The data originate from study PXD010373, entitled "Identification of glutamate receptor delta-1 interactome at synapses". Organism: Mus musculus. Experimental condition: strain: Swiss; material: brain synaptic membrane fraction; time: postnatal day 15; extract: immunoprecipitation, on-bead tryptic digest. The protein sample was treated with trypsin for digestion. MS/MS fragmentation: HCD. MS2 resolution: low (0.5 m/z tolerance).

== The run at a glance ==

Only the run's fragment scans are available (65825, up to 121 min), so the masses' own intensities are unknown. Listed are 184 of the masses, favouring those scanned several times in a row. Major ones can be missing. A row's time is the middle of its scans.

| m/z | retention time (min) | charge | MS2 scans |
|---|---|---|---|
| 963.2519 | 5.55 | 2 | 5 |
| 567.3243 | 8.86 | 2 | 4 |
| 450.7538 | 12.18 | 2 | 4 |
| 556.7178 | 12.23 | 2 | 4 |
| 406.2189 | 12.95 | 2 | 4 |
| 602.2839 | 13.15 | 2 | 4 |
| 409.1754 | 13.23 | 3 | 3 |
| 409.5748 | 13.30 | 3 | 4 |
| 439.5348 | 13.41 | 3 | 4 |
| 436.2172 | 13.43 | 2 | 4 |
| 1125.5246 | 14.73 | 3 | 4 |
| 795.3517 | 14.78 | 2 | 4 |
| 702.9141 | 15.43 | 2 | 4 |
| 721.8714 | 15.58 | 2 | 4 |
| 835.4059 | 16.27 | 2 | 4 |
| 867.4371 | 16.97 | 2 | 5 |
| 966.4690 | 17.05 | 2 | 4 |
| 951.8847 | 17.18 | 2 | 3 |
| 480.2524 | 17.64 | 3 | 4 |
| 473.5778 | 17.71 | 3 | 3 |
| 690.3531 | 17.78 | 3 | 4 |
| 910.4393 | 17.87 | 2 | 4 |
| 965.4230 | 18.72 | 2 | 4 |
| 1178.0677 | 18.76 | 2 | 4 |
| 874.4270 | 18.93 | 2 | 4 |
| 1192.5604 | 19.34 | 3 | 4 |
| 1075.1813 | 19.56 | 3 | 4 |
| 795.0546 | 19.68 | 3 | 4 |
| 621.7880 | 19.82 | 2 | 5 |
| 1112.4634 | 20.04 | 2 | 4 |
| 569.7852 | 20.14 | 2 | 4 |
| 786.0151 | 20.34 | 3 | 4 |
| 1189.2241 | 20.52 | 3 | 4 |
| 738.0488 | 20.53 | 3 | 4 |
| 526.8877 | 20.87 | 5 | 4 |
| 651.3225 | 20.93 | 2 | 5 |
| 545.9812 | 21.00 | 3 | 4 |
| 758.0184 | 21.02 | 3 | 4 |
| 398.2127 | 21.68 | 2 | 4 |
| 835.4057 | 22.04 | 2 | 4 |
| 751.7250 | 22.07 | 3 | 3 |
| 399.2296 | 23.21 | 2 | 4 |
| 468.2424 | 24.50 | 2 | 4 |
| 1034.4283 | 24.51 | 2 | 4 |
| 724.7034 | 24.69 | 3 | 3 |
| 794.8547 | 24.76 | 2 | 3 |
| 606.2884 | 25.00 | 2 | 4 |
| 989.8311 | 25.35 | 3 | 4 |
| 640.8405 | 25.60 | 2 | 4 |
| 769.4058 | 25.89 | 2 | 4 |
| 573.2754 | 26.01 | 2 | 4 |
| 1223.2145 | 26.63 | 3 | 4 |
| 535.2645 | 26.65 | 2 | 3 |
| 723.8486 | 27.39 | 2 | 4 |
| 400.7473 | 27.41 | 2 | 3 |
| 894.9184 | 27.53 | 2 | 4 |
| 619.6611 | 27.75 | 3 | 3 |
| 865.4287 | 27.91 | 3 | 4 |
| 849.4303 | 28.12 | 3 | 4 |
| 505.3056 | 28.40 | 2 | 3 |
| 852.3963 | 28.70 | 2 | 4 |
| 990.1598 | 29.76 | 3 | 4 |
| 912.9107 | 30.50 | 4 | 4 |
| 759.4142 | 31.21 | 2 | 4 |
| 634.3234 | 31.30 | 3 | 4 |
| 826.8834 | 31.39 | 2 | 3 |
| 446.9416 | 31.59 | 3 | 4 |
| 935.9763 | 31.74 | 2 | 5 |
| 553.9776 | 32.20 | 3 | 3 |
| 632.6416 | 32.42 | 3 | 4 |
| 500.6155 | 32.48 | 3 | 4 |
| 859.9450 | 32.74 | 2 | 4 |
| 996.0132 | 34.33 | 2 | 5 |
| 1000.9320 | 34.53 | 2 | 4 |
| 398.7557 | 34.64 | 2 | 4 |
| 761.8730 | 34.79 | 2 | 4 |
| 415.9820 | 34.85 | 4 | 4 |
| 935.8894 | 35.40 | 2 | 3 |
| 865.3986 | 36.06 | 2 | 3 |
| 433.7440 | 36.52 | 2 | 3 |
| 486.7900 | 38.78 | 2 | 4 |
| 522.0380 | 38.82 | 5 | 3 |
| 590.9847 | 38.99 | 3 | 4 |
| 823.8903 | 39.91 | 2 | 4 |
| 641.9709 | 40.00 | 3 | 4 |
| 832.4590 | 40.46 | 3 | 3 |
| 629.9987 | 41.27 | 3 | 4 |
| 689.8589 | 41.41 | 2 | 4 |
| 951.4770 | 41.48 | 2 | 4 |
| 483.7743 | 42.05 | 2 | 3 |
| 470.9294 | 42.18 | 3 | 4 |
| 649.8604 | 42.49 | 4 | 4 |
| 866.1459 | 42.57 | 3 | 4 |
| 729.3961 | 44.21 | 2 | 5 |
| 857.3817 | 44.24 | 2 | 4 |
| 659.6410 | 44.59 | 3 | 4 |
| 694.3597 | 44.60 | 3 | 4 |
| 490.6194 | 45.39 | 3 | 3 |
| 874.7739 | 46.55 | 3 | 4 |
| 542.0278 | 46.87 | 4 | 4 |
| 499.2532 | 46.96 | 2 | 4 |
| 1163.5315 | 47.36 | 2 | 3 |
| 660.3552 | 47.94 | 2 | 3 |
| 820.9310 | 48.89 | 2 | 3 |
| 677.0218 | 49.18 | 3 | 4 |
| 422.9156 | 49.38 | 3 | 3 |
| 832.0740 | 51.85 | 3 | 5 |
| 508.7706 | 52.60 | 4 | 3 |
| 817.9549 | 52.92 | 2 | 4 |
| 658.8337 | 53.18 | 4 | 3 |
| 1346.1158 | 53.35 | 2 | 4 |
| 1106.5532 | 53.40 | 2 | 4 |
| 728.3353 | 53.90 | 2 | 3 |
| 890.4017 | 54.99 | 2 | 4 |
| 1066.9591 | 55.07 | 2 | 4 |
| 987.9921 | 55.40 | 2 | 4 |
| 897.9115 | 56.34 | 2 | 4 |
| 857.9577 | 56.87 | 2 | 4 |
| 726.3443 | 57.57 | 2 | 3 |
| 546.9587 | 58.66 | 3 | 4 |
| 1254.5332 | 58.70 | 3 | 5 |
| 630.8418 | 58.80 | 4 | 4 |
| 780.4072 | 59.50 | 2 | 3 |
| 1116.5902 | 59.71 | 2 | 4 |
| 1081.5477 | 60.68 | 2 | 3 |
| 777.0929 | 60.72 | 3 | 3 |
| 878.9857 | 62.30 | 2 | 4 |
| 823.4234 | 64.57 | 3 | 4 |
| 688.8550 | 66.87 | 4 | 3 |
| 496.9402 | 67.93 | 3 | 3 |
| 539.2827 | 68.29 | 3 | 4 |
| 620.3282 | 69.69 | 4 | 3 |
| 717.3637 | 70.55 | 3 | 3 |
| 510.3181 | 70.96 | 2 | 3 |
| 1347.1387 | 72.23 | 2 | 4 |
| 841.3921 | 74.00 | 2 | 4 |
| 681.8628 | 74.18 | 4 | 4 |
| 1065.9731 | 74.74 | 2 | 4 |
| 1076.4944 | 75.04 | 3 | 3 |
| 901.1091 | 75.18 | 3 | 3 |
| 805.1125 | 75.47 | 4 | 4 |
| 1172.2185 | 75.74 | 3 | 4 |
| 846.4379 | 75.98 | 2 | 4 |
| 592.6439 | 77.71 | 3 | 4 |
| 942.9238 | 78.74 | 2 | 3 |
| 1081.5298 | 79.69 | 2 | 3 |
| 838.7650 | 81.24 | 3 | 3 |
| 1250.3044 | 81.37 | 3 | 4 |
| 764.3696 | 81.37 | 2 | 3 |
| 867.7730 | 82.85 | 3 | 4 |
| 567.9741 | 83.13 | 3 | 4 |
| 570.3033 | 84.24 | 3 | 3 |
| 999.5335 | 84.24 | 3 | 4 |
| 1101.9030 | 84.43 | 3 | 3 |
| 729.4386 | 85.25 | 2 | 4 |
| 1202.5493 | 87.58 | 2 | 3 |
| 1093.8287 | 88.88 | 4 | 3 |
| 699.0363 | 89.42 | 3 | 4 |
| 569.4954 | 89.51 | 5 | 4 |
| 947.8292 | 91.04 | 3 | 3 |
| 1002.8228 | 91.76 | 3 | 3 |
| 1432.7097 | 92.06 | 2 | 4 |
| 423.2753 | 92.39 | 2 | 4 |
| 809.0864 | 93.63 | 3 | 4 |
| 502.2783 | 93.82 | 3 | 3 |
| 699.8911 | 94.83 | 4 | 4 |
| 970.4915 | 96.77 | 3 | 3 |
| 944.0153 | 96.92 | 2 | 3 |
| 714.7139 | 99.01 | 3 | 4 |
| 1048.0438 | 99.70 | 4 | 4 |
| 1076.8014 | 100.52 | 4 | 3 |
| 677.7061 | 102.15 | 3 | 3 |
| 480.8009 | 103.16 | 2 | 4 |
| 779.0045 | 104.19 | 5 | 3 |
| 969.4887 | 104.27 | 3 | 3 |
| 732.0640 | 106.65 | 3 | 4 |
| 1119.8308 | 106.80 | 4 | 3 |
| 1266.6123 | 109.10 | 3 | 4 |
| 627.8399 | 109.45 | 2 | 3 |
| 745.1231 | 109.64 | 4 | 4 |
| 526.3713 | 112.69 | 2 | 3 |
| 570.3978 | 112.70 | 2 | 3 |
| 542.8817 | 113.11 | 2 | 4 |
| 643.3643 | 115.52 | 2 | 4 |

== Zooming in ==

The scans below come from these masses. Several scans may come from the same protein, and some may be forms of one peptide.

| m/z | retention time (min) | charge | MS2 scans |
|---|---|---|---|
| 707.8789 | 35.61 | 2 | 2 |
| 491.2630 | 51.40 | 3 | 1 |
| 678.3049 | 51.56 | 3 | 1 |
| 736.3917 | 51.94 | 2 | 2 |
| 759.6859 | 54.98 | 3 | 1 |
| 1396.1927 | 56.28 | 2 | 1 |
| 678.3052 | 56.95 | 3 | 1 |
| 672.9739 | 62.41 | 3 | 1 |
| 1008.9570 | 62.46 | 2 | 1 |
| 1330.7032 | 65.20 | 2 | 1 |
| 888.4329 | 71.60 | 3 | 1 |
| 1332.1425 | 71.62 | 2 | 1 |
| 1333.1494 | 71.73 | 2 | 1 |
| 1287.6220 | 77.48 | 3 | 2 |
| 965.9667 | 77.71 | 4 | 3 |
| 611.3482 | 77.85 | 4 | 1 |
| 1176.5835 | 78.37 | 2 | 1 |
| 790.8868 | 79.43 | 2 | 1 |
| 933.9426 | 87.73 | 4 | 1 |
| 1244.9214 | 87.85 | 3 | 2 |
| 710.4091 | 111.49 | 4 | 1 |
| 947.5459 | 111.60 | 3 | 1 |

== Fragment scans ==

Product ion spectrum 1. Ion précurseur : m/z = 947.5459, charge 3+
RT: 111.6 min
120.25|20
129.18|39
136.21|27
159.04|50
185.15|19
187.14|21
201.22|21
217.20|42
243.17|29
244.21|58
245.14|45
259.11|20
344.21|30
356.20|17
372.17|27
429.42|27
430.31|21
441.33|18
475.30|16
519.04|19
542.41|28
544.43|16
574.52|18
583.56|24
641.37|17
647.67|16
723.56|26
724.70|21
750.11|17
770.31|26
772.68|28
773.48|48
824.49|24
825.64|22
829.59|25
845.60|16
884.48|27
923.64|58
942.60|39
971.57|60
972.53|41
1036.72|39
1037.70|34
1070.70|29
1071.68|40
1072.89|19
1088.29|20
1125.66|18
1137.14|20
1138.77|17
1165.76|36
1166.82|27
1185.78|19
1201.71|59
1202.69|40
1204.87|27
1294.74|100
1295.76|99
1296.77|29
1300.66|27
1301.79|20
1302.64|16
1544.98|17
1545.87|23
Explained peaks:
  120.25 F immonium
  129.18 a2 or y1-H2O
  185.15 b4²⁺
  244.21 y2
  372.17 y3
  429.42 y4
  519.04 b10²⁺
  542.41 y5
  583.56 b11²⁺
  641.37 y6
  723.56 b7
  770.31 b14²⁺
  824.49 b8 or y22³⁺
  884.48 y8
  923.64 b9
  971.57 y9
  972.53 y9 M+1
  1036.72 b10
  1070.70 y10
  1165.76 b11
  1166.82 b11 M+1
  1201.71 y11
  1202.69 y11 M+1
  1294.74 b12
  1295.76 b12 M+1
  1300.66 y12
  1301.79 y12 M+1
  1544.98 y14
Possible sequences: {"GVVLRVVTVLEEPFVMVSENVLGKPK via the M+2 peak": 0.98}
Source protein: Glutamate receptor ionotropic, delta-2 (Grid2, Q61625)

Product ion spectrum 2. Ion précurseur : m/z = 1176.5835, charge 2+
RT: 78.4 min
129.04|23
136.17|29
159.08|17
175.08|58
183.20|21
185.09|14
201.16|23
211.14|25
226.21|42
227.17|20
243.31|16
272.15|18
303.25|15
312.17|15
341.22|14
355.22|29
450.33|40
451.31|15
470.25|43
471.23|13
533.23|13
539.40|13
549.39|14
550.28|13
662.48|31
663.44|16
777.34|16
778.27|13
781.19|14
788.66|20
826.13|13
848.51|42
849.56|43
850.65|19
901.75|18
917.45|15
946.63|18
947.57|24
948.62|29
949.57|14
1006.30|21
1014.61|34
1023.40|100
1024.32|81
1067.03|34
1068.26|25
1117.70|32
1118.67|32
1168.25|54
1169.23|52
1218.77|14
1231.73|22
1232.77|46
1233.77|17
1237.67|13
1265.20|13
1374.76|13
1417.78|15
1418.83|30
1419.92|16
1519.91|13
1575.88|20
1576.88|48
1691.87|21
Explained peaks:
  159.08 W immonium
  175.08 y1
  303.25 y2
  450.33 y3
  451.31 y3 M+1
  533.23 b5
  549.39 y4
  662.48 y5
  663.44 y5 M+1
  777.34 b7
  788.66 y14²⁺
  848.51 y7
  917.45 b9-H2O
  947.57 y8
  1023.40 y18²⁺
  1067.03 y19²⁺
  1117.70 y10
  1231.73 y11
  1417.78 y12
  1575.88 y14
Possible sequences: {"YGSPQEDGTWNGLVGELVFKR": 0.99}
Source protein: Glutamate receptor ionotropic, delta-2 (Grid2, Q61625)

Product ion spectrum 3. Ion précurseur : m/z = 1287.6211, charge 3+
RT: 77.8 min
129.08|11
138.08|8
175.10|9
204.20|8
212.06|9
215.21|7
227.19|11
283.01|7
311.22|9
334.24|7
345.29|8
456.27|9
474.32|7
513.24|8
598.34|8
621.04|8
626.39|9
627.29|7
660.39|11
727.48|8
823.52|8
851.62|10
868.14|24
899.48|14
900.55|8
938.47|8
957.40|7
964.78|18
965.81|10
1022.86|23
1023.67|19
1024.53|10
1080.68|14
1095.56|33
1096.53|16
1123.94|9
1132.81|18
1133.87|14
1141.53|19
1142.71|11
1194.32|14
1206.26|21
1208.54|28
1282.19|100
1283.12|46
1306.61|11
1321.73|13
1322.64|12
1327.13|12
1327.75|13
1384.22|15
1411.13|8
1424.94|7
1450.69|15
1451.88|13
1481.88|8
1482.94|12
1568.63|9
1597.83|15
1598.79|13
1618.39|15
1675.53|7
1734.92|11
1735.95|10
Explained peaks:
  175.10 y1
  345.29 y3
  456.27 b5
  474.32 y4
  513.24 b6
  598.34 a7
  626.39 b7
  660.39 y6
  727.48 b8
  823.52 b17²⁺ or y7
  868.14 y15²⁺
  899.48 b10
  900.55 b10 M+1
  957.40 b20²⁺
  1022.86 y18²⁺
  1095.56 y10
  1096.53 y10 M+1
  1132.81 b23²⁺
  1141.53 b12
  1142.71 b12 M+1
  1194.32 y22²⁺
  1206.26 b24²⁺
  1208.54 y11
  1321.73 y12
  1322.64 y12 M+1
  1327.13 b26²⁺
  1424.94 y26²⁺
  1450.69 y13
  1451.88 y13 M+1
  1481.88 y27²⁺
  1597.83 y14
  1598.79 y14 M+1
  1618.39 y30²⁺
  1734.92 y15
  1735.95 y15 M+1
Possible sequences: {"KGGVNGLTGDLEFGENGGNPNVHFEILGTNYGEELGR": 0.99}
Source protein: Glutamate receptor ionotropic, delta-2 (Grid2, Q61625)

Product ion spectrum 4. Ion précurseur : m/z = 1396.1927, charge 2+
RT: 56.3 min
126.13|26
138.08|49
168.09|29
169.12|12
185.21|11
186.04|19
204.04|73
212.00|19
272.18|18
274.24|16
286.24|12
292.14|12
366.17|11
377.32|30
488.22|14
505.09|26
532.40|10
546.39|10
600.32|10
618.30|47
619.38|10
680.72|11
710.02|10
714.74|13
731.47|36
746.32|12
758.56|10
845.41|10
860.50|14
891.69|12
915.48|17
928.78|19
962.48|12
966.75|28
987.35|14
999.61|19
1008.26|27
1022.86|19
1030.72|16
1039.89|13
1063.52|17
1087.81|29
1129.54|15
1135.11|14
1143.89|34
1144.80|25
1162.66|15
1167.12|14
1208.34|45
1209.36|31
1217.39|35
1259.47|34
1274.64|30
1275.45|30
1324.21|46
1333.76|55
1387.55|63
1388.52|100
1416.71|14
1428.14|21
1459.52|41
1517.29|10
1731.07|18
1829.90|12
Explained peaks:
  377.32 y3
  488.22 b4
  505.09 y4
  600.32 y5-H2O
  618.30 y5
  619.38 y5 M+1
  731.47 y6
  860.50 y7
  966.75 b17²⁺
  1087.81 b19²⁺
  1208.34 b21²⁺ or y21-H2O²⁺
  1217.39 y21²⁺
  1274.64 y22²⁺
  1333.76 b12
  1387.55 precursor-H2O²⁺
Possible sequences: {"KDDEVFRTAVGDLNQNEEILQTEK": 0.90}
Source protein: Glutamate receptor ionotropic, delta-2 (Grid2, Q61625)

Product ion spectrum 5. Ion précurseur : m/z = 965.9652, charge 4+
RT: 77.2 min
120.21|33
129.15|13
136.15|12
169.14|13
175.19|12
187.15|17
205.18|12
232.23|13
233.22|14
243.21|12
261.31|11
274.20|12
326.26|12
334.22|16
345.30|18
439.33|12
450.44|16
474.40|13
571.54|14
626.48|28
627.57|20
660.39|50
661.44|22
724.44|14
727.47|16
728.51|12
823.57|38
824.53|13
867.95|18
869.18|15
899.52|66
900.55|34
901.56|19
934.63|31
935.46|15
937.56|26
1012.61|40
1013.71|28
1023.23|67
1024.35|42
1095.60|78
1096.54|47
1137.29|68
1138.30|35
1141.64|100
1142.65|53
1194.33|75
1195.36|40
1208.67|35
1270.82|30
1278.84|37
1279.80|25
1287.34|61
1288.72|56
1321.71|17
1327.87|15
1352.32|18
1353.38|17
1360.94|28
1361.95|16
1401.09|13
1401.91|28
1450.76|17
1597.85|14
The same neutral mass as scan 3, in a different charge state. The peaks in common include that scan's y10, y11, y12, y13, y14, y15²⁺, y18²⁺ and y22²⁺.
Explained peaks:
  120.21 F immonium
  136.15 Y immonium
  169.14 b2-NH3
  175.19 y1
  232.23 y2
  243.21 b3
  345.30 y3
  439.33 b5-NH3
  450.44 b10²⁺
  474.40 y4
  571.54 b12²⁺
  626.48 b7
  660.39 y6
  661.44 y6 M+1
  727.47 b8
  823.57 y7 or b17²⁺
  867.95 y15²⁺
  899.52 b10
  900.55 b10 M+1
  937.56 y8
  1012.61 b11
  1013.71 b11 M+1
  1023.23 y18²⁺
  1095.60 y10
  1096.54 y10 M+1
  1137.29 y21²⁺
  1141.64 b12
  1142.65 b12 M+1
  1194.33 y22²⁺
  1208.67 y11
  1270.82 b25²⁺
  1287.34 y24²⁺
  1288.72 b13
  1321.71 y12
  1360.94 y25²⁺
  1450.76 y13
  1597.85 y14
Possible sequences: {"KGGVNGLTGDLEFGENGGNPNVHFEILGTNYGEELGR": 0.99}
Source protein: Glutamate receptor ionotropic, delta-2 (Grid2, Q61625)

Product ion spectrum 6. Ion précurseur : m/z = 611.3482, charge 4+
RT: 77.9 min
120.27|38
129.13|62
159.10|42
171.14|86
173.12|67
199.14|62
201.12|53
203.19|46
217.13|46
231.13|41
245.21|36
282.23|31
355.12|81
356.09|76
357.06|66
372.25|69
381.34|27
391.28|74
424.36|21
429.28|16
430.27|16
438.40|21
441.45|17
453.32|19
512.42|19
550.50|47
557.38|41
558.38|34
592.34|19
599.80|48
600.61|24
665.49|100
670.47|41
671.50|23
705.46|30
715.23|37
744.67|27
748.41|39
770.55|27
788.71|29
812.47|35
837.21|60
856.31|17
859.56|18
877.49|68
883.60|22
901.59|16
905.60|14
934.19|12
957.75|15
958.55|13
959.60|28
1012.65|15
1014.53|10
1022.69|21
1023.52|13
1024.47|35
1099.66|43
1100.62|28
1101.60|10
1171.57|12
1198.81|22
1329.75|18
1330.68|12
Explained peaks:
  120.27 F immonium
  129.13 y1-H2O
  171.14 a2
  199.14 b2
  282.23 b3-H2O
  372.25 y3
  381.34 b4-H2O
  512.42 b5
  550.50 y10²⁺
  557.38 y5
  599.80 y11²⁺
  665.49 y12²⁺
  670.47 y6
  671.50 y6 M+1
  715.23 y13²⁺ or y19³⁺
  770.55 b7
  788.71 y14²⁺
  837.21 y15²⁺
  883.60 y8
  901.59 y16²⁺
  1012.65 y9
  1014.53 b9
  1022.69 y18²⁺
  1099.66 y10
  1100.62 y10 M+1
  1198.81 y11
  1329.75 y12
  1330.68 y12 M+1
Possible sequences: {"VVTVLEEPFVMVSENVLGKPKK": 0.99}
Source protein: Glutamate receptor ionotropic, delta-2 (Grid2, Q61625)

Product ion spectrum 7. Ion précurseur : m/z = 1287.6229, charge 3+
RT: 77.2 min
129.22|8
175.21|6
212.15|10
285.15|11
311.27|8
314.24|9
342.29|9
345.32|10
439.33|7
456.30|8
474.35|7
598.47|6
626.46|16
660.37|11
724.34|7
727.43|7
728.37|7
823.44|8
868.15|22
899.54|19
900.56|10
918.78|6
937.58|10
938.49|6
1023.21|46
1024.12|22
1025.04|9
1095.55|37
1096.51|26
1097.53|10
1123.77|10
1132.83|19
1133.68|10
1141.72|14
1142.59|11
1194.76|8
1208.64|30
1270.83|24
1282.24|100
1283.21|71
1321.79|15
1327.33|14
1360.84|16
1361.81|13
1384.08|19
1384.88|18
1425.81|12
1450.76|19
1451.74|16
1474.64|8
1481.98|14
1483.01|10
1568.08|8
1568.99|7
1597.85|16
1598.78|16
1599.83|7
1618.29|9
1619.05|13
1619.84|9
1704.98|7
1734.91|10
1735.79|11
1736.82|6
Same precursor as scan 3. Shared peaks include scan 3's y12, y13, y14, y15, y15²⁺, y18²⁺, y27²⁺ and y30²⁺.
Explained peaks:
  175.21 y1
  342.29 b4
  345.32 y3
  439.33 b5-NH3
  474.35 y4
  598.47 a7
  626.46 b7
  660.37 y6
  727.43 b8
  823.44 y7
  868.15 y15²⁺
  899.54 b10
  900.56 b10 M+1
  937.58 y8
  938.49 y8 M+1
  1023.21 y18²⁺
  1095.55 y10
  1096.51 y10 M+1
  1132.83 b23²⁺
  1141.72 b12
  1142.59 b12 M+1
  1208.64 y11
  1270.83 b25²⁺
  1321.79 y12
  1327.33 b26²⁺
  1360.84 y25²⁺
  1384.08 b27²⁺
  1450.76 y13
  1451.74 y13 M+1
  1474.64 b15
  1481.98 y27²⁺
  1568.08 y29²⁺
  1597.85 y14
  1598.78 y14 M+1
  1618.29 y30²⁺
  1734.91 y15
  1735.79 y15 M+1
Possible sequences: {"KGGVNGLTGDLEFGENGGNPNVHFEILGTNYGEELGR": 0.99}
Source protein: Glutamate receptor ionotropic, delta-2 (Grid2, Q61625)

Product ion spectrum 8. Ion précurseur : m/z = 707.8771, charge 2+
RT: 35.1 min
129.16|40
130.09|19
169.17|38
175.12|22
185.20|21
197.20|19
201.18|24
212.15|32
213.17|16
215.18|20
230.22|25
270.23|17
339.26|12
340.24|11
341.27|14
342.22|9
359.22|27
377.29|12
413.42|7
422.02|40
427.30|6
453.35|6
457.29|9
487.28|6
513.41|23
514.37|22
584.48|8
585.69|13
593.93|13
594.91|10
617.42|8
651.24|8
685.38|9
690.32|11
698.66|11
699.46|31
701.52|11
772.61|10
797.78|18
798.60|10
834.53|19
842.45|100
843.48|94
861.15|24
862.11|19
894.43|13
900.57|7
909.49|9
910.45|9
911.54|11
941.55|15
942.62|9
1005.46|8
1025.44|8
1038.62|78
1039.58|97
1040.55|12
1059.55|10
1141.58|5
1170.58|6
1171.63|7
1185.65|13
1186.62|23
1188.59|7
Explained peaks:
  175.12 y1
  212.15 b2-H2O
  230.22 b2
  359.22 b3-H2O
  377.29 b3
  422.02 y7²⁺
  457.29 b4-NH3
  584.48 y10-H2O²⁺
  617.42 y5
  842.45 y7
  894.43 b8-H2O
  941.55 y8
  942.62 y8 M+1
  1025.44 b9
  1038.62 y9
  1185.65 y10
Possible sequences: {"QTFPVPQNISQR": 0.99}
Source protein: Glutamate receptor ionotropic, delta-2 (Grid2, Q61625)

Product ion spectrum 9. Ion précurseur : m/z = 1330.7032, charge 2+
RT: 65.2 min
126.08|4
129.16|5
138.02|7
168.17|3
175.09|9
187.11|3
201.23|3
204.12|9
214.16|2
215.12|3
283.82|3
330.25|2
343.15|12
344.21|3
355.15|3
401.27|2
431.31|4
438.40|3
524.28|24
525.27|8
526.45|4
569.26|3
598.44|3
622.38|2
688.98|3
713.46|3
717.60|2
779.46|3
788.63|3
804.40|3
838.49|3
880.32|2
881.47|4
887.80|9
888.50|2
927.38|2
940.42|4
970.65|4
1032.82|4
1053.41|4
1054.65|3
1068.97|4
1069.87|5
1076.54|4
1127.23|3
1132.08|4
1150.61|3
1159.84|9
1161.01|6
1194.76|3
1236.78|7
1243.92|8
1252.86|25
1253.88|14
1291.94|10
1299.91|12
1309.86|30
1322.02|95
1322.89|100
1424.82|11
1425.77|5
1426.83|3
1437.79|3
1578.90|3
Explained peaks:
  129.16 a1
  175.09 y1
  343.15 b3
  438.40 b4-H2O
  524.28 y4
  525.27 y4 M+1
  598.44 a6
  622.38 y5-NH3
  713.46 b7
  970.65 a10
  1159.84 y21²⁺
  1194.76 b12-H2O
  1236.78 y10
  1243.92 b23²⁺ or y23-H2O²⁺
  1252.86 y23²⁺
  1309.86 b13
  1322.02 precursor-H2O²⁺
  1424.82 b14
  1425.77 b14 M+1
Possible sequences: {"RADIGISALTITPDRENVVDFTTR": 0.90}
Source protein: Glutamate receptor ionotropic, delta-2 (Grid2, Q61625)

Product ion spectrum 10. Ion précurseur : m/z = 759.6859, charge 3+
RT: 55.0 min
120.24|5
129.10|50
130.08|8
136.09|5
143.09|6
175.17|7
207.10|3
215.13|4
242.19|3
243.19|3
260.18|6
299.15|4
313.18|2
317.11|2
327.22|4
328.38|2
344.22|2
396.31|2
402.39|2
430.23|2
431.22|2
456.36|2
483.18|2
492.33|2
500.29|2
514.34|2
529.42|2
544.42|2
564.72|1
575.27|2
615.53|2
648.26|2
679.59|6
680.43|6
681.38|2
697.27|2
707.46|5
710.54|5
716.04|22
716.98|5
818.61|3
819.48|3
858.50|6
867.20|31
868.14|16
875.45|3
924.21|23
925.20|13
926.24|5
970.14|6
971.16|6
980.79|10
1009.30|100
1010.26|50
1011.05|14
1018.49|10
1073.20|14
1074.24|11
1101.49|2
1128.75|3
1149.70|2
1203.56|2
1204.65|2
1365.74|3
Explained peaks:
  120.24 F immonium
  136.09 Y immonium
  175.17 y1
  242.19 b2-H2O
  260.18 b2
  299.15 b3-H2O
  317.11 b3
  344.22 y2-NH3
  430.23 b4
  492.33 y3
  680.43 y10²⁺
  707.46 y5
  716.04 y17³⁺
  818.61 y12²⁺
  867.20 y13²⁺
  924.21 y14²⁺
  980.79 y15²⁺
  1009.30 y16²⁺
  1073.20 y17²⁺
  1203.56 y9
  1204.65 y9 M+1
Possible sequences: {"MKGLNPFERDSMYSQMWR via the M+1 peak": 0.98}
Source protein: Glutamate receptor ionotropic, delta-2 (Grid2, Q61625)

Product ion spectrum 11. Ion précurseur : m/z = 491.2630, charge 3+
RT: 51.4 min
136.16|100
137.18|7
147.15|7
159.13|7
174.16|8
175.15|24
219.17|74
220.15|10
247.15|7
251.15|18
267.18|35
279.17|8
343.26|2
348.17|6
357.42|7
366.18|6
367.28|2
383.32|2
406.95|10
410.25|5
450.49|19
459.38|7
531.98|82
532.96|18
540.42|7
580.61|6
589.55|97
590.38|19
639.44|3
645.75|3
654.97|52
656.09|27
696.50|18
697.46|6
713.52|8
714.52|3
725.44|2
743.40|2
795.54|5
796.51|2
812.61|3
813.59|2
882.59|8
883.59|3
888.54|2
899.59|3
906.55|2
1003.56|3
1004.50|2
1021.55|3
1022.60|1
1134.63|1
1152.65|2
Explained peaks:
  136.16 Y immonium
  175.15 y1
  267.18 a2
  279.17 y4²⁺
  357.42 y6²⁺
  406.95 y7²⁺
  410.25 b3
  450.49 y8²⁺
  531.98 y9²⁺
  540.42 y4-NH3
  589.55 y10²⁺
  639.44 y5-NH3
  654.97 y11²⁺
  696.50 y6-NH3
  697.46 y6-NH3 M+1
  713.52 y6
  714.52 y6 M+1
  795.54 y7-NH3
  796.51 y7-NH3 M+1
  812.61 y7
  813.59 y7 M+1
  882.59 y8-NH3
  883.59 y8-NH3 M+1
  899.59 y8
Possible sequences: {"YMDYSVGVLLRR": 0.99}
Source protein: Glutamate receptor ionotropic, delta-2 (Grid2, Q61625)

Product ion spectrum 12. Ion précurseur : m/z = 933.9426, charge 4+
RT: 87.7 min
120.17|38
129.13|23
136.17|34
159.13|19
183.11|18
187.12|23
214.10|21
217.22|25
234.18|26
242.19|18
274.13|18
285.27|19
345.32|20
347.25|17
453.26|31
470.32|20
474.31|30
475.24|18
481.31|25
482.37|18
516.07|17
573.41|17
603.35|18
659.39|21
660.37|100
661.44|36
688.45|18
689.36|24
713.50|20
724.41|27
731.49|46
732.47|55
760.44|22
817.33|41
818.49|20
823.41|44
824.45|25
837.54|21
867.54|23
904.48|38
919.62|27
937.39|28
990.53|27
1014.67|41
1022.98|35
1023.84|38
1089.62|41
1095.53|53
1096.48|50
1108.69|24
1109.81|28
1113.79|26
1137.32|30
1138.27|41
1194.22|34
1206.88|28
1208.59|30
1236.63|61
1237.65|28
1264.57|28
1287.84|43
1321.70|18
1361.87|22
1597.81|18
Compared with scan 5, this peptide measures about 128.09 Da lighter. Recurring here: scan 5's y8, y10, y11, y12, y14, y18²⁺, y21²⁺ and y22²⁺.
Explained peaks:
  120.17 F immonium
  136.17 Y immonium
  214.10 b3
  345.32 y3
  470.32 a6
  474.31 y4
  481.31 b6-NH3
  603.35 y5
  660.37 y6
  661.44 y6 M+1
  823.41 y7
  824.45 y7 M+1
  937.39 y8
  1022.98 y18²⁺
  1095.53 y10
  1108.69 y20²⁺
  1137.32 y21²⁺
  1194.22 y22²⁺
  1206.88 b24²⁺ or y34³⁺
  1208.59 y11
  1321.70 y12
  1597.81 y14
Possible sequences: {"GGVNGLTGDLEFGENGGNPNVHFEILGTNYGEELGR": 0.90}
Source protein: Glutamate receptor ionotropic, delta-2 (Grid2, Q61625)

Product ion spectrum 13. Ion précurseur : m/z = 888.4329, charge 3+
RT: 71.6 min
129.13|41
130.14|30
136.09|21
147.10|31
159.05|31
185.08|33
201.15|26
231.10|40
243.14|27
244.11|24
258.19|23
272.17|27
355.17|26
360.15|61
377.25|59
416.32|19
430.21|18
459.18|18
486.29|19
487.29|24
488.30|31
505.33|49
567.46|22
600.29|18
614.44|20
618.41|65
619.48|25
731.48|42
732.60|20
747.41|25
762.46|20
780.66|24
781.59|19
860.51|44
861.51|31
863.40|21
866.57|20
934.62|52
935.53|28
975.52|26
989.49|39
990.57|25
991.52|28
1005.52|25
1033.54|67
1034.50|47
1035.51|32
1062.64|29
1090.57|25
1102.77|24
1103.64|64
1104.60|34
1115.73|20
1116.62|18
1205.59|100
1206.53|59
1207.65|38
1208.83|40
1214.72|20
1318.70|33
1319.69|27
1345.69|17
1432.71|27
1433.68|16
Relative to scan 4, the neutral mass is about 128.09 Da lighter. Recurring here: scan 4's y3, y4, y5, y6 and y7. Moved by the same mass: that scan's b4 to 360.15 (b3 here), b12 to 1205.59 (b11 here).
Explained peaks:
  129.13 y1-H2O
  147.10 y1
  231.10 b2
  258.19 y2-H2O
  360.15 b3
  377.25 y3
  459.18 b4
  487.29 y4-H2O
  488.30 y4-NH3
  505.33 y4
  600.29 y5-H2O
  618.41 y5
  619.48 y5 M+1
  731.48 y6
  732.60 y6 M+1
  762.46 b6
  860.51 y7
  861.51 y7 M+1
  863.40 b7
  989.49 y8
  990.57 y8 M+1
  1005.52 a9
  1033.54 b9
  1034.50 b9 M+1
  1090.57 b10
  1103.64 y9
  1104.60 y9 M+1
  1205.59 b11
  1206.53 b11 M+1
  1214.72 y10-NH3
  1318.70 b12
  1319.69 b12 M+1
  1345.69 y11
  1432.71 b13
  1433.68 b13 M+1
Possible sequences: {"DDEVFRTAVGDLNQNEEILQTEK": 0.99}
Source protein: Glutamate receptor ionotropic, delta-2 (Grid2, Q61625)

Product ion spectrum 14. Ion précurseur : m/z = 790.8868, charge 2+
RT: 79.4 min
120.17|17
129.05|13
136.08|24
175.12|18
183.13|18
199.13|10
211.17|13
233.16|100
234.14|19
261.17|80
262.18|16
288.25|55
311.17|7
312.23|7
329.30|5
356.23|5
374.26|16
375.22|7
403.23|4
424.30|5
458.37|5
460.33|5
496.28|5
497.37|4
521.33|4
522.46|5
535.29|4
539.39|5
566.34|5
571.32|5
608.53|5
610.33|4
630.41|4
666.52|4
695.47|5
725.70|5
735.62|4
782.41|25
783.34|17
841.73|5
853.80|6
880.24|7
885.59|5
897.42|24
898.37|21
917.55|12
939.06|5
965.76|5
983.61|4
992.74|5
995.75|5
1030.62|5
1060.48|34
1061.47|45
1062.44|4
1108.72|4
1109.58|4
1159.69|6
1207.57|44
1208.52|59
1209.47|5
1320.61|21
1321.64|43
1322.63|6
Explained peaks:
  136.08 Y immonium
  175.12 y1
  233.16 a2
  261.17 b2
  288.25 y2
  356.23 b3-H2O
  374.26 b3
  403.23 y3
  521.33 b4
  566.34 y4
  666.52 b5-H2O
  695.47 y5
  782.41 y6
  897.42 y7
  1060.48 y8
  1207.57 y9
  1320.61 y10
Possible sequences: {"FIIFYDSEYDIR": 0.99}
Source protein: Glutamate receptor ionotropic, delta-2 (Grid2, Q61625)

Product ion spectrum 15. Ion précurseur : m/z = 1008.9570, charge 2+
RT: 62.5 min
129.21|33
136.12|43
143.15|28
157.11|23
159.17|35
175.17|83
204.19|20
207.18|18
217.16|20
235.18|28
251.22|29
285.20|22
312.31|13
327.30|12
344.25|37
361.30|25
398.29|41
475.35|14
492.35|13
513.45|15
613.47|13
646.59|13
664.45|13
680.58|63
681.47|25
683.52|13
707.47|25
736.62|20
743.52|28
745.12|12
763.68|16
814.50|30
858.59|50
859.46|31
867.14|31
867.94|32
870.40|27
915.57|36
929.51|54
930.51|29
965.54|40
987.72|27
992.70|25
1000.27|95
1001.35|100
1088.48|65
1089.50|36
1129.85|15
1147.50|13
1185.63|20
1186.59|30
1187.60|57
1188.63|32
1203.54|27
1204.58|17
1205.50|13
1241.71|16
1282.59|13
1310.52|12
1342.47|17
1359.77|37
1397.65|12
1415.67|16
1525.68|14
Explained peaks:
  136.12 Y immonium
  143.15 a2
  157.11 y1-H2O
  159.17 W immonium
  175.17 y1
  285.20 b3
  344.25 y2-NH3
  361.30 y2
  475.35 y3-NH3
  492.35 y3
  680.58 y10²⁺
  707.47 y5
  745.12 y11²⁺
  814.50 b7
  867.14 y13²⁺
  870.40 y6
  929.51 b8
  930.51 b8 M+1
  1000.27 precursor-H2O²⁺
  1001.35 y7
  1088.48 y8
  1089.50 y8 M+1
  1147.50 b10
  1185.63 y9-H2O
  1186.59 y9-NH3
  1203.54 y9
  1204.58 y9 M+1
  1310.52 b11
  1359.77 y10
  1397.65 b12
  1525.68 b13
Possible sequences: {"GLNPFERDSMYSQMWR": 0.99}
Source protein: Glutamate receptor ionotropic, delta-2 (Grid2, Q61625)

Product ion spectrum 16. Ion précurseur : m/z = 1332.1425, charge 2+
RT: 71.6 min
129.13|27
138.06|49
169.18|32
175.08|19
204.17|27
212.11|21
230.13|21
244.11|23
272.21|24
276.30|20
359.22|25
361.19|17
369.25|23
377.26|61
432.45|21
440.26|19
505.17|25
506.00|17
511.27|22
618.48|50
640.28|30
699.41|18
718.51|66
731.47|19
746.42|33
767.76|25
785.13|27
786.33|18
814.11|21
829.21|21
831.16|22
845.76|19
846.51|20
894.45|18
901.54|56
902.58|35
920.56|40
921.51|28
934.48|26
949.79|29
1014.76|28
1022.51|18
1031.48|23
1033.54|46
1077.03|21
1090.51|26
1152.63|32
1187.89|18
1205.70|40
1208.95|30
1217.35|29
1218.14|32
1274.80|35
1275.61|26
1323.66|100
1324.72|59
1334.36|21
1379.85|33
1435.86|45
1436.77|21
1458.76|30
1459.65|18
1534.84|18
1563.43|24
The same neutral mass as scan 13, in a different charge state and at about the same time. The peaks in common include scan 13's b9, b10, b11, y3, y4, y5 and y6.
Explained peaks:
  129.13 y1-H2O
  276.30 y2
  359.22 y3-H2O
  377.26 y3
  505.17 y4
  618.48 y5
  731.47 y6
  846.51 b7-NH3
  934.48 b8
  1033.54 b9
  1090.51 b10
  1152.63 y20²⁺
  1205.70 b11
  1217.35 y21²⁺
  1274.80 y22²⁺
  1458.76 y12
  1459.65 y12 M+1
Possible sequences: {"DDEVFRTAVGDLNQNEEILQTEK": 0.99}
Source protein: Glutamate receptor ionotropic, delta-2 (Grid2, Q61625)

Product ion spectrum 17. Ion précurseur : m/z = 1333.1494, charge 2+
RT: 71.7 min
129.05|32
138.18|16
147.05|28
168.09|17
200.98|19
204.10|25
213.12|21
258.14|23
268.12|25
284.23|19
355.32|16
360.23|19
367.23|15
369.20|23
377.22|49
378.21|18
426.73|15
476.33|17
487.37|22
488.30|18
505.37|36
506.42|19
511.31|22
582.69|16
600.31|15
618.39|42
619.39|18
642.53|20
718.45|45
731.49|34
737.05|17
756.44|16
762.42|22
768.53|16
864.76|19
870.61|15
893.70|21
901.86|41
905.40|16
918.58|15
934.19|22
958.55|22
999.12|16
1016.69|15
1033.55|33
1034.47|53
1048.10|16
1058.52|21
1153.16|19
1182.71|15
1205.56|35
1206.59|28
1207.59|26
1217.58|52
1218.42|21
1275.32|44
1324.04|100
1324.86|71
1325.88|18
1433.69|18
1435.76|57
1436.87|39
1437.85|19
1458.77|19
Explained peaks:
  129.05 y1-H2O
  147.05 y1
  213.12 b2-H2O
  258.14 y2-H2O
  360.23 b3 or y3-NH3
  377.22 y3
  378.21 y3 M+1
  487.37 y4-H2O
  505.37 y4
  600.31 y5-H2O
  618.39 y5
  619.39 y5 M+1
  731.49 y6
  762.42 b6
  1033.55 b9
  1205.56 b11
  1206.59 b11 M+1
  1217.58 y21²⁺
  1324.04 precursor-NH3²⁺
  1458.77 y12
Possible sequences: {"DDEVFRTAVGDLNQNEEILQTEK via the M+2 peak": 0.85, "DDEVFRTAVGDLN(deam)QNEEILQTEK via the M+1 peak": 0.10}
Source protein: Glutamate receptor ionotropic, delta-2 (Grid2, Q61625)

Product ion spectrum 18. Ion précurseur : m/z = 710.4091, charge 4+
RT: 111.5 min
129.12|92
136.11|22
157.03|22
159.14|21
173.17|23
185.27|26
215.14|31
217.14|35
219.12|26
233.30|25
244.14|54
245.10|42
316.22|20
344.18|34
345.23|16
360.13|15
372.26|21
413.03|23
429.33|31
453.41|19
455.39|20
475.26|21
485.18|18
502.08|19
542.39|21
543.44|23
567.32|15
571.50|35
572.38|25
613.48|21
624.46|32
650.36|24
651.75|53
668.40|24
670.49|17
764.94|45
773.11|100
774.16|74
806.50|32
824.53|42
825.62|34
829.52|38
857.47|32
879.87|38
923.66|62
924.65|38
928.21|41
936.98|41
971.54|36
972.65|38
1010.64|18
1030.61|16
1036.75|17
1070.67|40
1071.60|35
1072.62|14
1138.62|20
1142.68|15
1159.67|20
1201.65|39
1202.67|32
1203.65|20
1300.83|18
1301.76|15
Explained peaks:
  129.12 a2 or y1-H2O
  157.03 b2
  185.27 b4²⁺
  215.14 y4²⁺
  244.14 y2
  372.26 y3
  413.03 b8²⁺
  429.33 y4
  542.39 y5
  624.46 b6
  773.11 y14²⁺
  806.50 b8-H2O
  824.53 b8
  923.66 b9
  924.65 b9 M+1
  928.21 y25³⁺
  971.54 y9
  1036.75 b10
  1070.67 y10
  1201.65 y11
  1202.67 y11 M+1
  1300.83 y12
  1301.76 y12 M+1
Possible sequences: {"GVVLRVVTVLEEPFVMVSENVLGKPK": 0.99}
Source protein: Glutamate receptor ionotropic, delta-2 (Grid2, Q61625)

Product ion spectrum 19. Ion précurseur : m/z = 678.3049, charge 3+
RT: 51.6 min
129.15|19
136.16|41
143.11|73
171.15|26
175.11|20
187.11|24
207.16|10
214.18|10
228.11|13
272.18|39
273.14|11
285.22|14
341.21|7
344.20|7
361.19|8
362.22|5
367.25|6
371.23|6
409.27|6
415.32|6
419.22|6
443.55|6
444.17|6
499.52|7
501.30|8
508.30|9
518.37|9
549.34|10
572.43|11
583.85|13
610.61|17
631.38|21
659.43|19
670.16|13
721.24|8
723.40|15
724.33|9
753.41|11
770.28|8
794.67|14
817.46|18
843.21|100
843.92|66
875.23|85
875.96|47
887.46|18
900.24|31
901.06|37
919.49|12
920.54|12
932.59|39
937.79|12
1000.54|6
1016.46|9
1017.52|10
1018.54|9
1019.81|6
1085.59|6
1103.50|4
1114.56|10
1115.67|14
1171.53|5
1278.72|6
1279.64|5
Relative to scan 15, this peptide measures about 15.99 Da heavier. Recurring here: scan 15's b3, y1 and y2. Shifted by that mass, divided by the ion's charge: that scan's y3 to 508.30, y5 to 723.40, y7 to 1017.52, y13²⁺ to 875.23.
Explained peaks:
  136.16 Y immonium
  143.11 a2
  171.15 b2
  175.11 y1
  285.22 b3
  344.20 y2-NH3
  361.19 y2
  501.30 a5
  508.30 y3
  583.85 y13³⁺
  610.61 y9²⁺
  659.43 y15³⁺
  723.40 y5
  724.33 y5 M+1
  817.46 y12-H2O²⁺
  875.23 y13²⁺
  1000.54 y7-NH3
  1016.46 b9
  1017.52 y7
Possible sequences: {"GLNPFERDSMYSQM(ox)WR": 0.99}
Source protein: Glutamate receptor ionotropic, delta-2 (Grid2, Q61625)

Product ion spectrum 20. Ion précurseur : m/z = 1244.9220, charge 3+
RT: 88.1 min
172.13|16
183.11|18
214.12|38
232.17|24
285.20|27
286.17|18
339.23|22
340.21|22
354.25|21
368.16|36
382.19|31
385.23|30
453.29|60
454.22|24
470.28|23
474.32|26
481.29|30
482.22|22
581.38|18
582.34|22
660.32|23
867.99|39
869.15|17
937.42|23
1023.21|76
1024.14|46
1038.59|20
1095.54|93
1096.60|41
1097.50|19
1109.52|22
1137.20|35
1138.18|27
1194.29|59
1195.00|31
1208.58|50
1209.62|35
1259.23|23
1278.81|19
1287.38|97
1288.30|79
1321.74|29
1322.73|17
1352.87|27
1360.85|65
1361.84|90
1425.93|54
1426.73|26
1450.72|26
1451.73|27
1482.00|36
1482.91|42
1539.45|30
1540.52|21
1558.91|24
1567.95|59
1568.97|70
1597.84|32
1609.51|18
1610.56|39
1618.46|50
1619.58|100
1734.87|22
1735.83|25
Same neutral mass as scan 12, in a different charge state and at about the same time. The peaks in common include scan 12's y8, y10, y11, y12, y14, y18²⁺, y21²⁺ and y22²⁺.
Explained peaks:
  214.12 b3
  232.17 y2
  368.16 b5-NH3
  385.23 b5
  470.28 a6
  474.32 y4
  481.29 b6-NH3
  581.38 b7-H2O
  582.34 b7-NH3
  660.32 y6
  867.99 y15²⁺
  937.42 y8
  1023.21 y18²⁺
  1038.59 y9
  1095.54 y10
  1096.60 y10 M+1
  1137.20 y21²⁺
  1194.29 y22²⁺
  1208.58 y11
  1209.62 y11 M+1
  1287.38 y24²⁺
  1321.74 y12
  1322.73 y12 M+1
  1360.85 y25²⁺
  1450.72 y13
  1451.73 y13 M+1
  1482.00 y27²⁺
  1539.45 y28²⁺
  1558.91 y29-H2O²⁺
  1567.95 y29²⁺
  1597.84 y14
  1609.51 y30-H2O²⁺
  1618.46 y30²⁺
  1734.87 y15
  1735.83 y15 M+1
Possible sequences: {"GGVNGLTGDLEFGENGGNPNVHFEILGTNYGEELGR": 0.99}
Source protein: Glutamate receptor ionotropic, delta-2 (Grid2, Q61625)

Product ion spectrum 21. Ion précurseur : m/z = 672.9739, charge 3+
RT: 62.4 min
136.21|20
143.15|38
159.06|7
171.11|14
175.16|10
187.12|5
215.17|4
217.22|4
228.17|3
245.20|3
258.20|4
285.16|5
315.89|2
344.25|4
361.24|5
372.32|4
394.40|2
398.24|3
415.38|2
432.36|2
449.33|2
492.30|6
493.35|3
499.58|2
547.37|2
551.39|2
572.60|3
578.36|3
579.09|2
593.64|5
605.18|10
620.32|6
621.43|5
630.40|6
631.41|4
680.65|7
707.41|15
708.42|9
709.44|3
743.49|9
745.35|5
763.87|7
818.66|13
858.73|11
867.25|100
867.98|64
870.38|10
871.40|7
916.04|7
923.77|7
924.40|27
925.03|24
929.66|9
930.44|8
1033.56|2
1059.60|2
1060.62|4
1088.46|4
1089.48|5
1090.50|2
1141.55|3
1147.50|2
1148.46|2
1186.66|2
Same neutral mass as scan 15, at another charge and at about the same time. Recurring here: scan 15's b10, y1, y2, y3, y5, y6, y8 and y13²⁺.
Explained peaks:
  136.21 Y immonium
  143.15 a2
  159.06 W immonium
  171.11 b2
  175.16 y1
  285.16 b3
  344.25 y2-NH3
  361.24 y2
  492.30 y3
  493.35 y3 M+1
  620.32 y4
  630.40 a6
  707.41 y5
  818.66 y12²⁺
  867.25 y13²⁺
  870.38 y6
  924.40 y14²⁺
  929.66 b8
  1088.46 y8
  1147.50 b10
Possible sequences: {"GLNPFERDSMYSQMWR": 0.99}
Source protein: Glutamate receptor ionotropic, delta-2 (Grid2, Q61625)

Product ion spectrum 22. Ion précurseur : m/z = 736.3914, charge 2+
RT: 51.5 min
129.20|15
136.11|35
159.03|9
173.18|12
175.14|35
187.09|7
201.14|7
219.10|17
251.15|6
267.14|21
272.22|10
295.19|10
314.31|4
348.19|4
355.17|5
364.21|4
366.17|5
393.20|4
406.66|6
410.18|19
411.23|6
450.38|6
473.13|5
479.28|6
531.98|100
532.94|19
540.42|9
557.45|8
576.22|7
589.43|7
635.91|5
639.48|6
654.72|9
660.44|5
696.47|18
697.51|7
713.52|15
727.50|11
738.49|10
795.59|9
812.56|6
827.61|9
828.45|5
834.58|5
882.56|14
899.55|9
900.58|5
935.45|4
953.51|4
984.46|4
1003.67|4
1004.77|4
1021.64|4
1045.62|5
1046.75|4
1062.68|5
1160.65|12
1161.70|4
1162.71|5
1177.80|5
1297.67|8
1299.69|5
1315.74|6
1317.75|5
The same neutral mass as scan 11, at another charge and at about the same time. Shared peaks include that scan's b3, y1, y6, y7, y8, y8²⁺, y9²⁺ and y10²⁺.
Explained peaks:
  175.14 y1
  267.14 a2
  295.19 b2
  314.31 y2-NH3
  410.18 b3
  411.23 b3 M+1
  450.38 y8²⁺
  531.98 y9²⁺
  540.42 y4-NH3
  557.45 y4
  589.43 y10²⁺
  639.48 y5-NH3
  696.47 y6-NH3
  697.51 y6-NH3 M+1
  713.52 y6
  727.50 precursor-H2O²⁺
  795.59 y7-NH3
  812.56 y7
  882.56 y8-NH3
  899.55 y8
  900.58 y8 M+1
  1045.62 y9-NH3
  1062.68 y9
  1160.65 y10-NH3
  1161.70 y10-NH3 M+1
  1177.80 y10
  1297.67 b11
Possible sequences: {"YMDYSVGVLLRR": 0.99}
Source protein: Glutamate receptor ionotropic, delta-2 (Grid2, Q61625)

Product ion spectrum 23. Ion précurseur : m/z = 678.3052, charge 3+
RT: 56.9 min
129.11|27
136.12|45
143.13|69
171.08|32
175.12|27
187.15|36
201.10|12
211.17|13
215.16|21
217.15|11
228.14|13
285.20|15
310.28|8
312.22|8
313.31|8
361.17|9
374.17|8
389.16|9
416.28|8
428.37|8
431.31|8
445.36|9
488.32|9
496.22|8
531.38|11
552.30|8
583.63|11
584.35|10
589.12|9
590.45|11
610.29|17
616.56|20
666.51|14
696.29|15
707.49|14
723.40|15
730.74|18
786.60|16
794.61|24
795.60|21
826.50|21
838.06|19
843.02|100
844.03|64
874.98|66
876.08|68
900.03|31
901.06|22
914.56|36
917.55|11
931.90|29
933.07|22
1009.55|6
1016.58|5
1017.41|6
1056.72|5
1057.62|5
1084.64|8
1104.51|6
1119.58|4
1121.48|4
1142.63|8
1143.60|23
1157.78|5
Same precursor as scan 19, but 5 min later. The peaks in common include that scan's b3, b9, y1, y2, y5, y7, y9²⁺ and y13²⁺.
Explained peaks:
  136.12 Y immonium
  143.13 a2
  171.08 b2
  175.12 y1
  285.20 b3
  361.17 y2
  610.29 y9²⁺
  723.40 y5
  826.50 y12²⁺
  874.98 y13²⁺
  931.90 y14²⁺
  1016.58 b9
  1017.41 y7
  1104.51 y8
Possible sequences: {"GLNPFERDSMYSQM(ox)WR": 0.70, "GLNPFERDSM(ox)YSQMWR": 0.25}
Source protein: Glutamate receptor ionotropic, delta-2 (Grid2, Q61625)

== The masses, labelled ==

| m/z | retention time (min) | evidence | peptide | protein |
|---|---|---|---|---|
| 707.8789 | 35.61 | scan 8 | QTFPVPQNISQR | Grid2 |
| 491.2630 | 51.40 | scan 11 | YMDYSVGVLLRR | Grid2 |
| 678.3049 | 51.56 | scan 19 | GLNPFERDSMYSQM(ox)WR | Grid2 |
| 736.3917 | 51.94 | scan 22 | YMDYSVGVLLRR | Grid2 |
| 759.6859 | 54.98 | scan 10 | MKGLNPFERDSMYSQMWR via the M+1 peak | Grid2 |
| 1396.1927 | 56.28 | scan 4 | KDDEVFRTAVGDLNQNEEILQTEK | Grid2 |
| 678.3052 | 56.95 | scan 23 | GLNPFERDSMYSQM(ox)WR (site uncertain) | Grid2 |
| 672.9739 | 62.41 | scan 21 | GLNPFERDSMYSQMWR | Grid2 |
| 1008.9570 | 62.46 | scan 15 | GLNPFERDSMYSQMWR | Grid2 |
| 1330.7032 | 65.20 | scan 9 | RADIGISALTITPDRENVVDFTTR | Grid2 |
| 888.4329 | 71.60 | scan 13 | DDEVFRTAVGDLNQNEEILQTEK | Grid2 |
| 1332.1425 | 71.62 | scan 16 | DDEVFRTAVGDLNQNEEILQTEK | Grid2 |
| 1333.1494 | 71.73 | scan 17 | DDEVFRTAVGDLNQNEEILQTEK via the M+2 peak | Grid2 |
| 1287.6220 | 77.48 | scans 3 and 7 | KGGVNGLTGDLEFGENGGNPNVHFEILGTNYGEELGR | Grid2 |
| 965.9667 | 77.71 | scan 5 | KGGVNGLTGDLEFGENGGNPNVHFEILGTNYGEELGR | Grid2 |
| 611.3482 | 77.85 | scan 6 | VVTVLEEPFVMVSENVLGKPKK | Grid2 |
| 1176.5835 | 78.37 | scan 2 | YGSPQEDGTWNGLVGELVFKR | Grid2 |
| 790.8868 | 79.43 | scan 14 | FIIFYDSEYDIR | Grid2 |
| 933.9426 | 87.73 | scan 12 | GGVNGLTGDLEFGENGGNPNVHFEILGTNYGEELGR | Grid2 |
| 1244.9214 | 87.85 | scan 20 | GGVNGLTGDLEFGENGGNPNVHFEILGTNYGEELGR | Grid2 |
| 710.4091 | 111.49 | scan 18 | GVVLRVVTVLEEPFVMVSENVLGKPK | Grid2 |
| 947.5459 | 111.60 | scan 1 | GVVLRVVTVLEEPFVMVSENVLGKPK via the M+2 peak | Grid2 |

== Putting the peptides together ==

- Scans 1, 2, 3, 4, 5, 6, 7, 8, 9, 10, 11, 12, 13, 14, 15, 16, 17, 18, 19, 20, 21, 22 and 23: 13 peptides of Glutamate receptor ionotropic, delta-2 (Grid2, Q61625). These scans cover residues 39-62, 168-179, 286-297, 375-411, 440-466, 496-551 and 693-710 of its 1007 residues.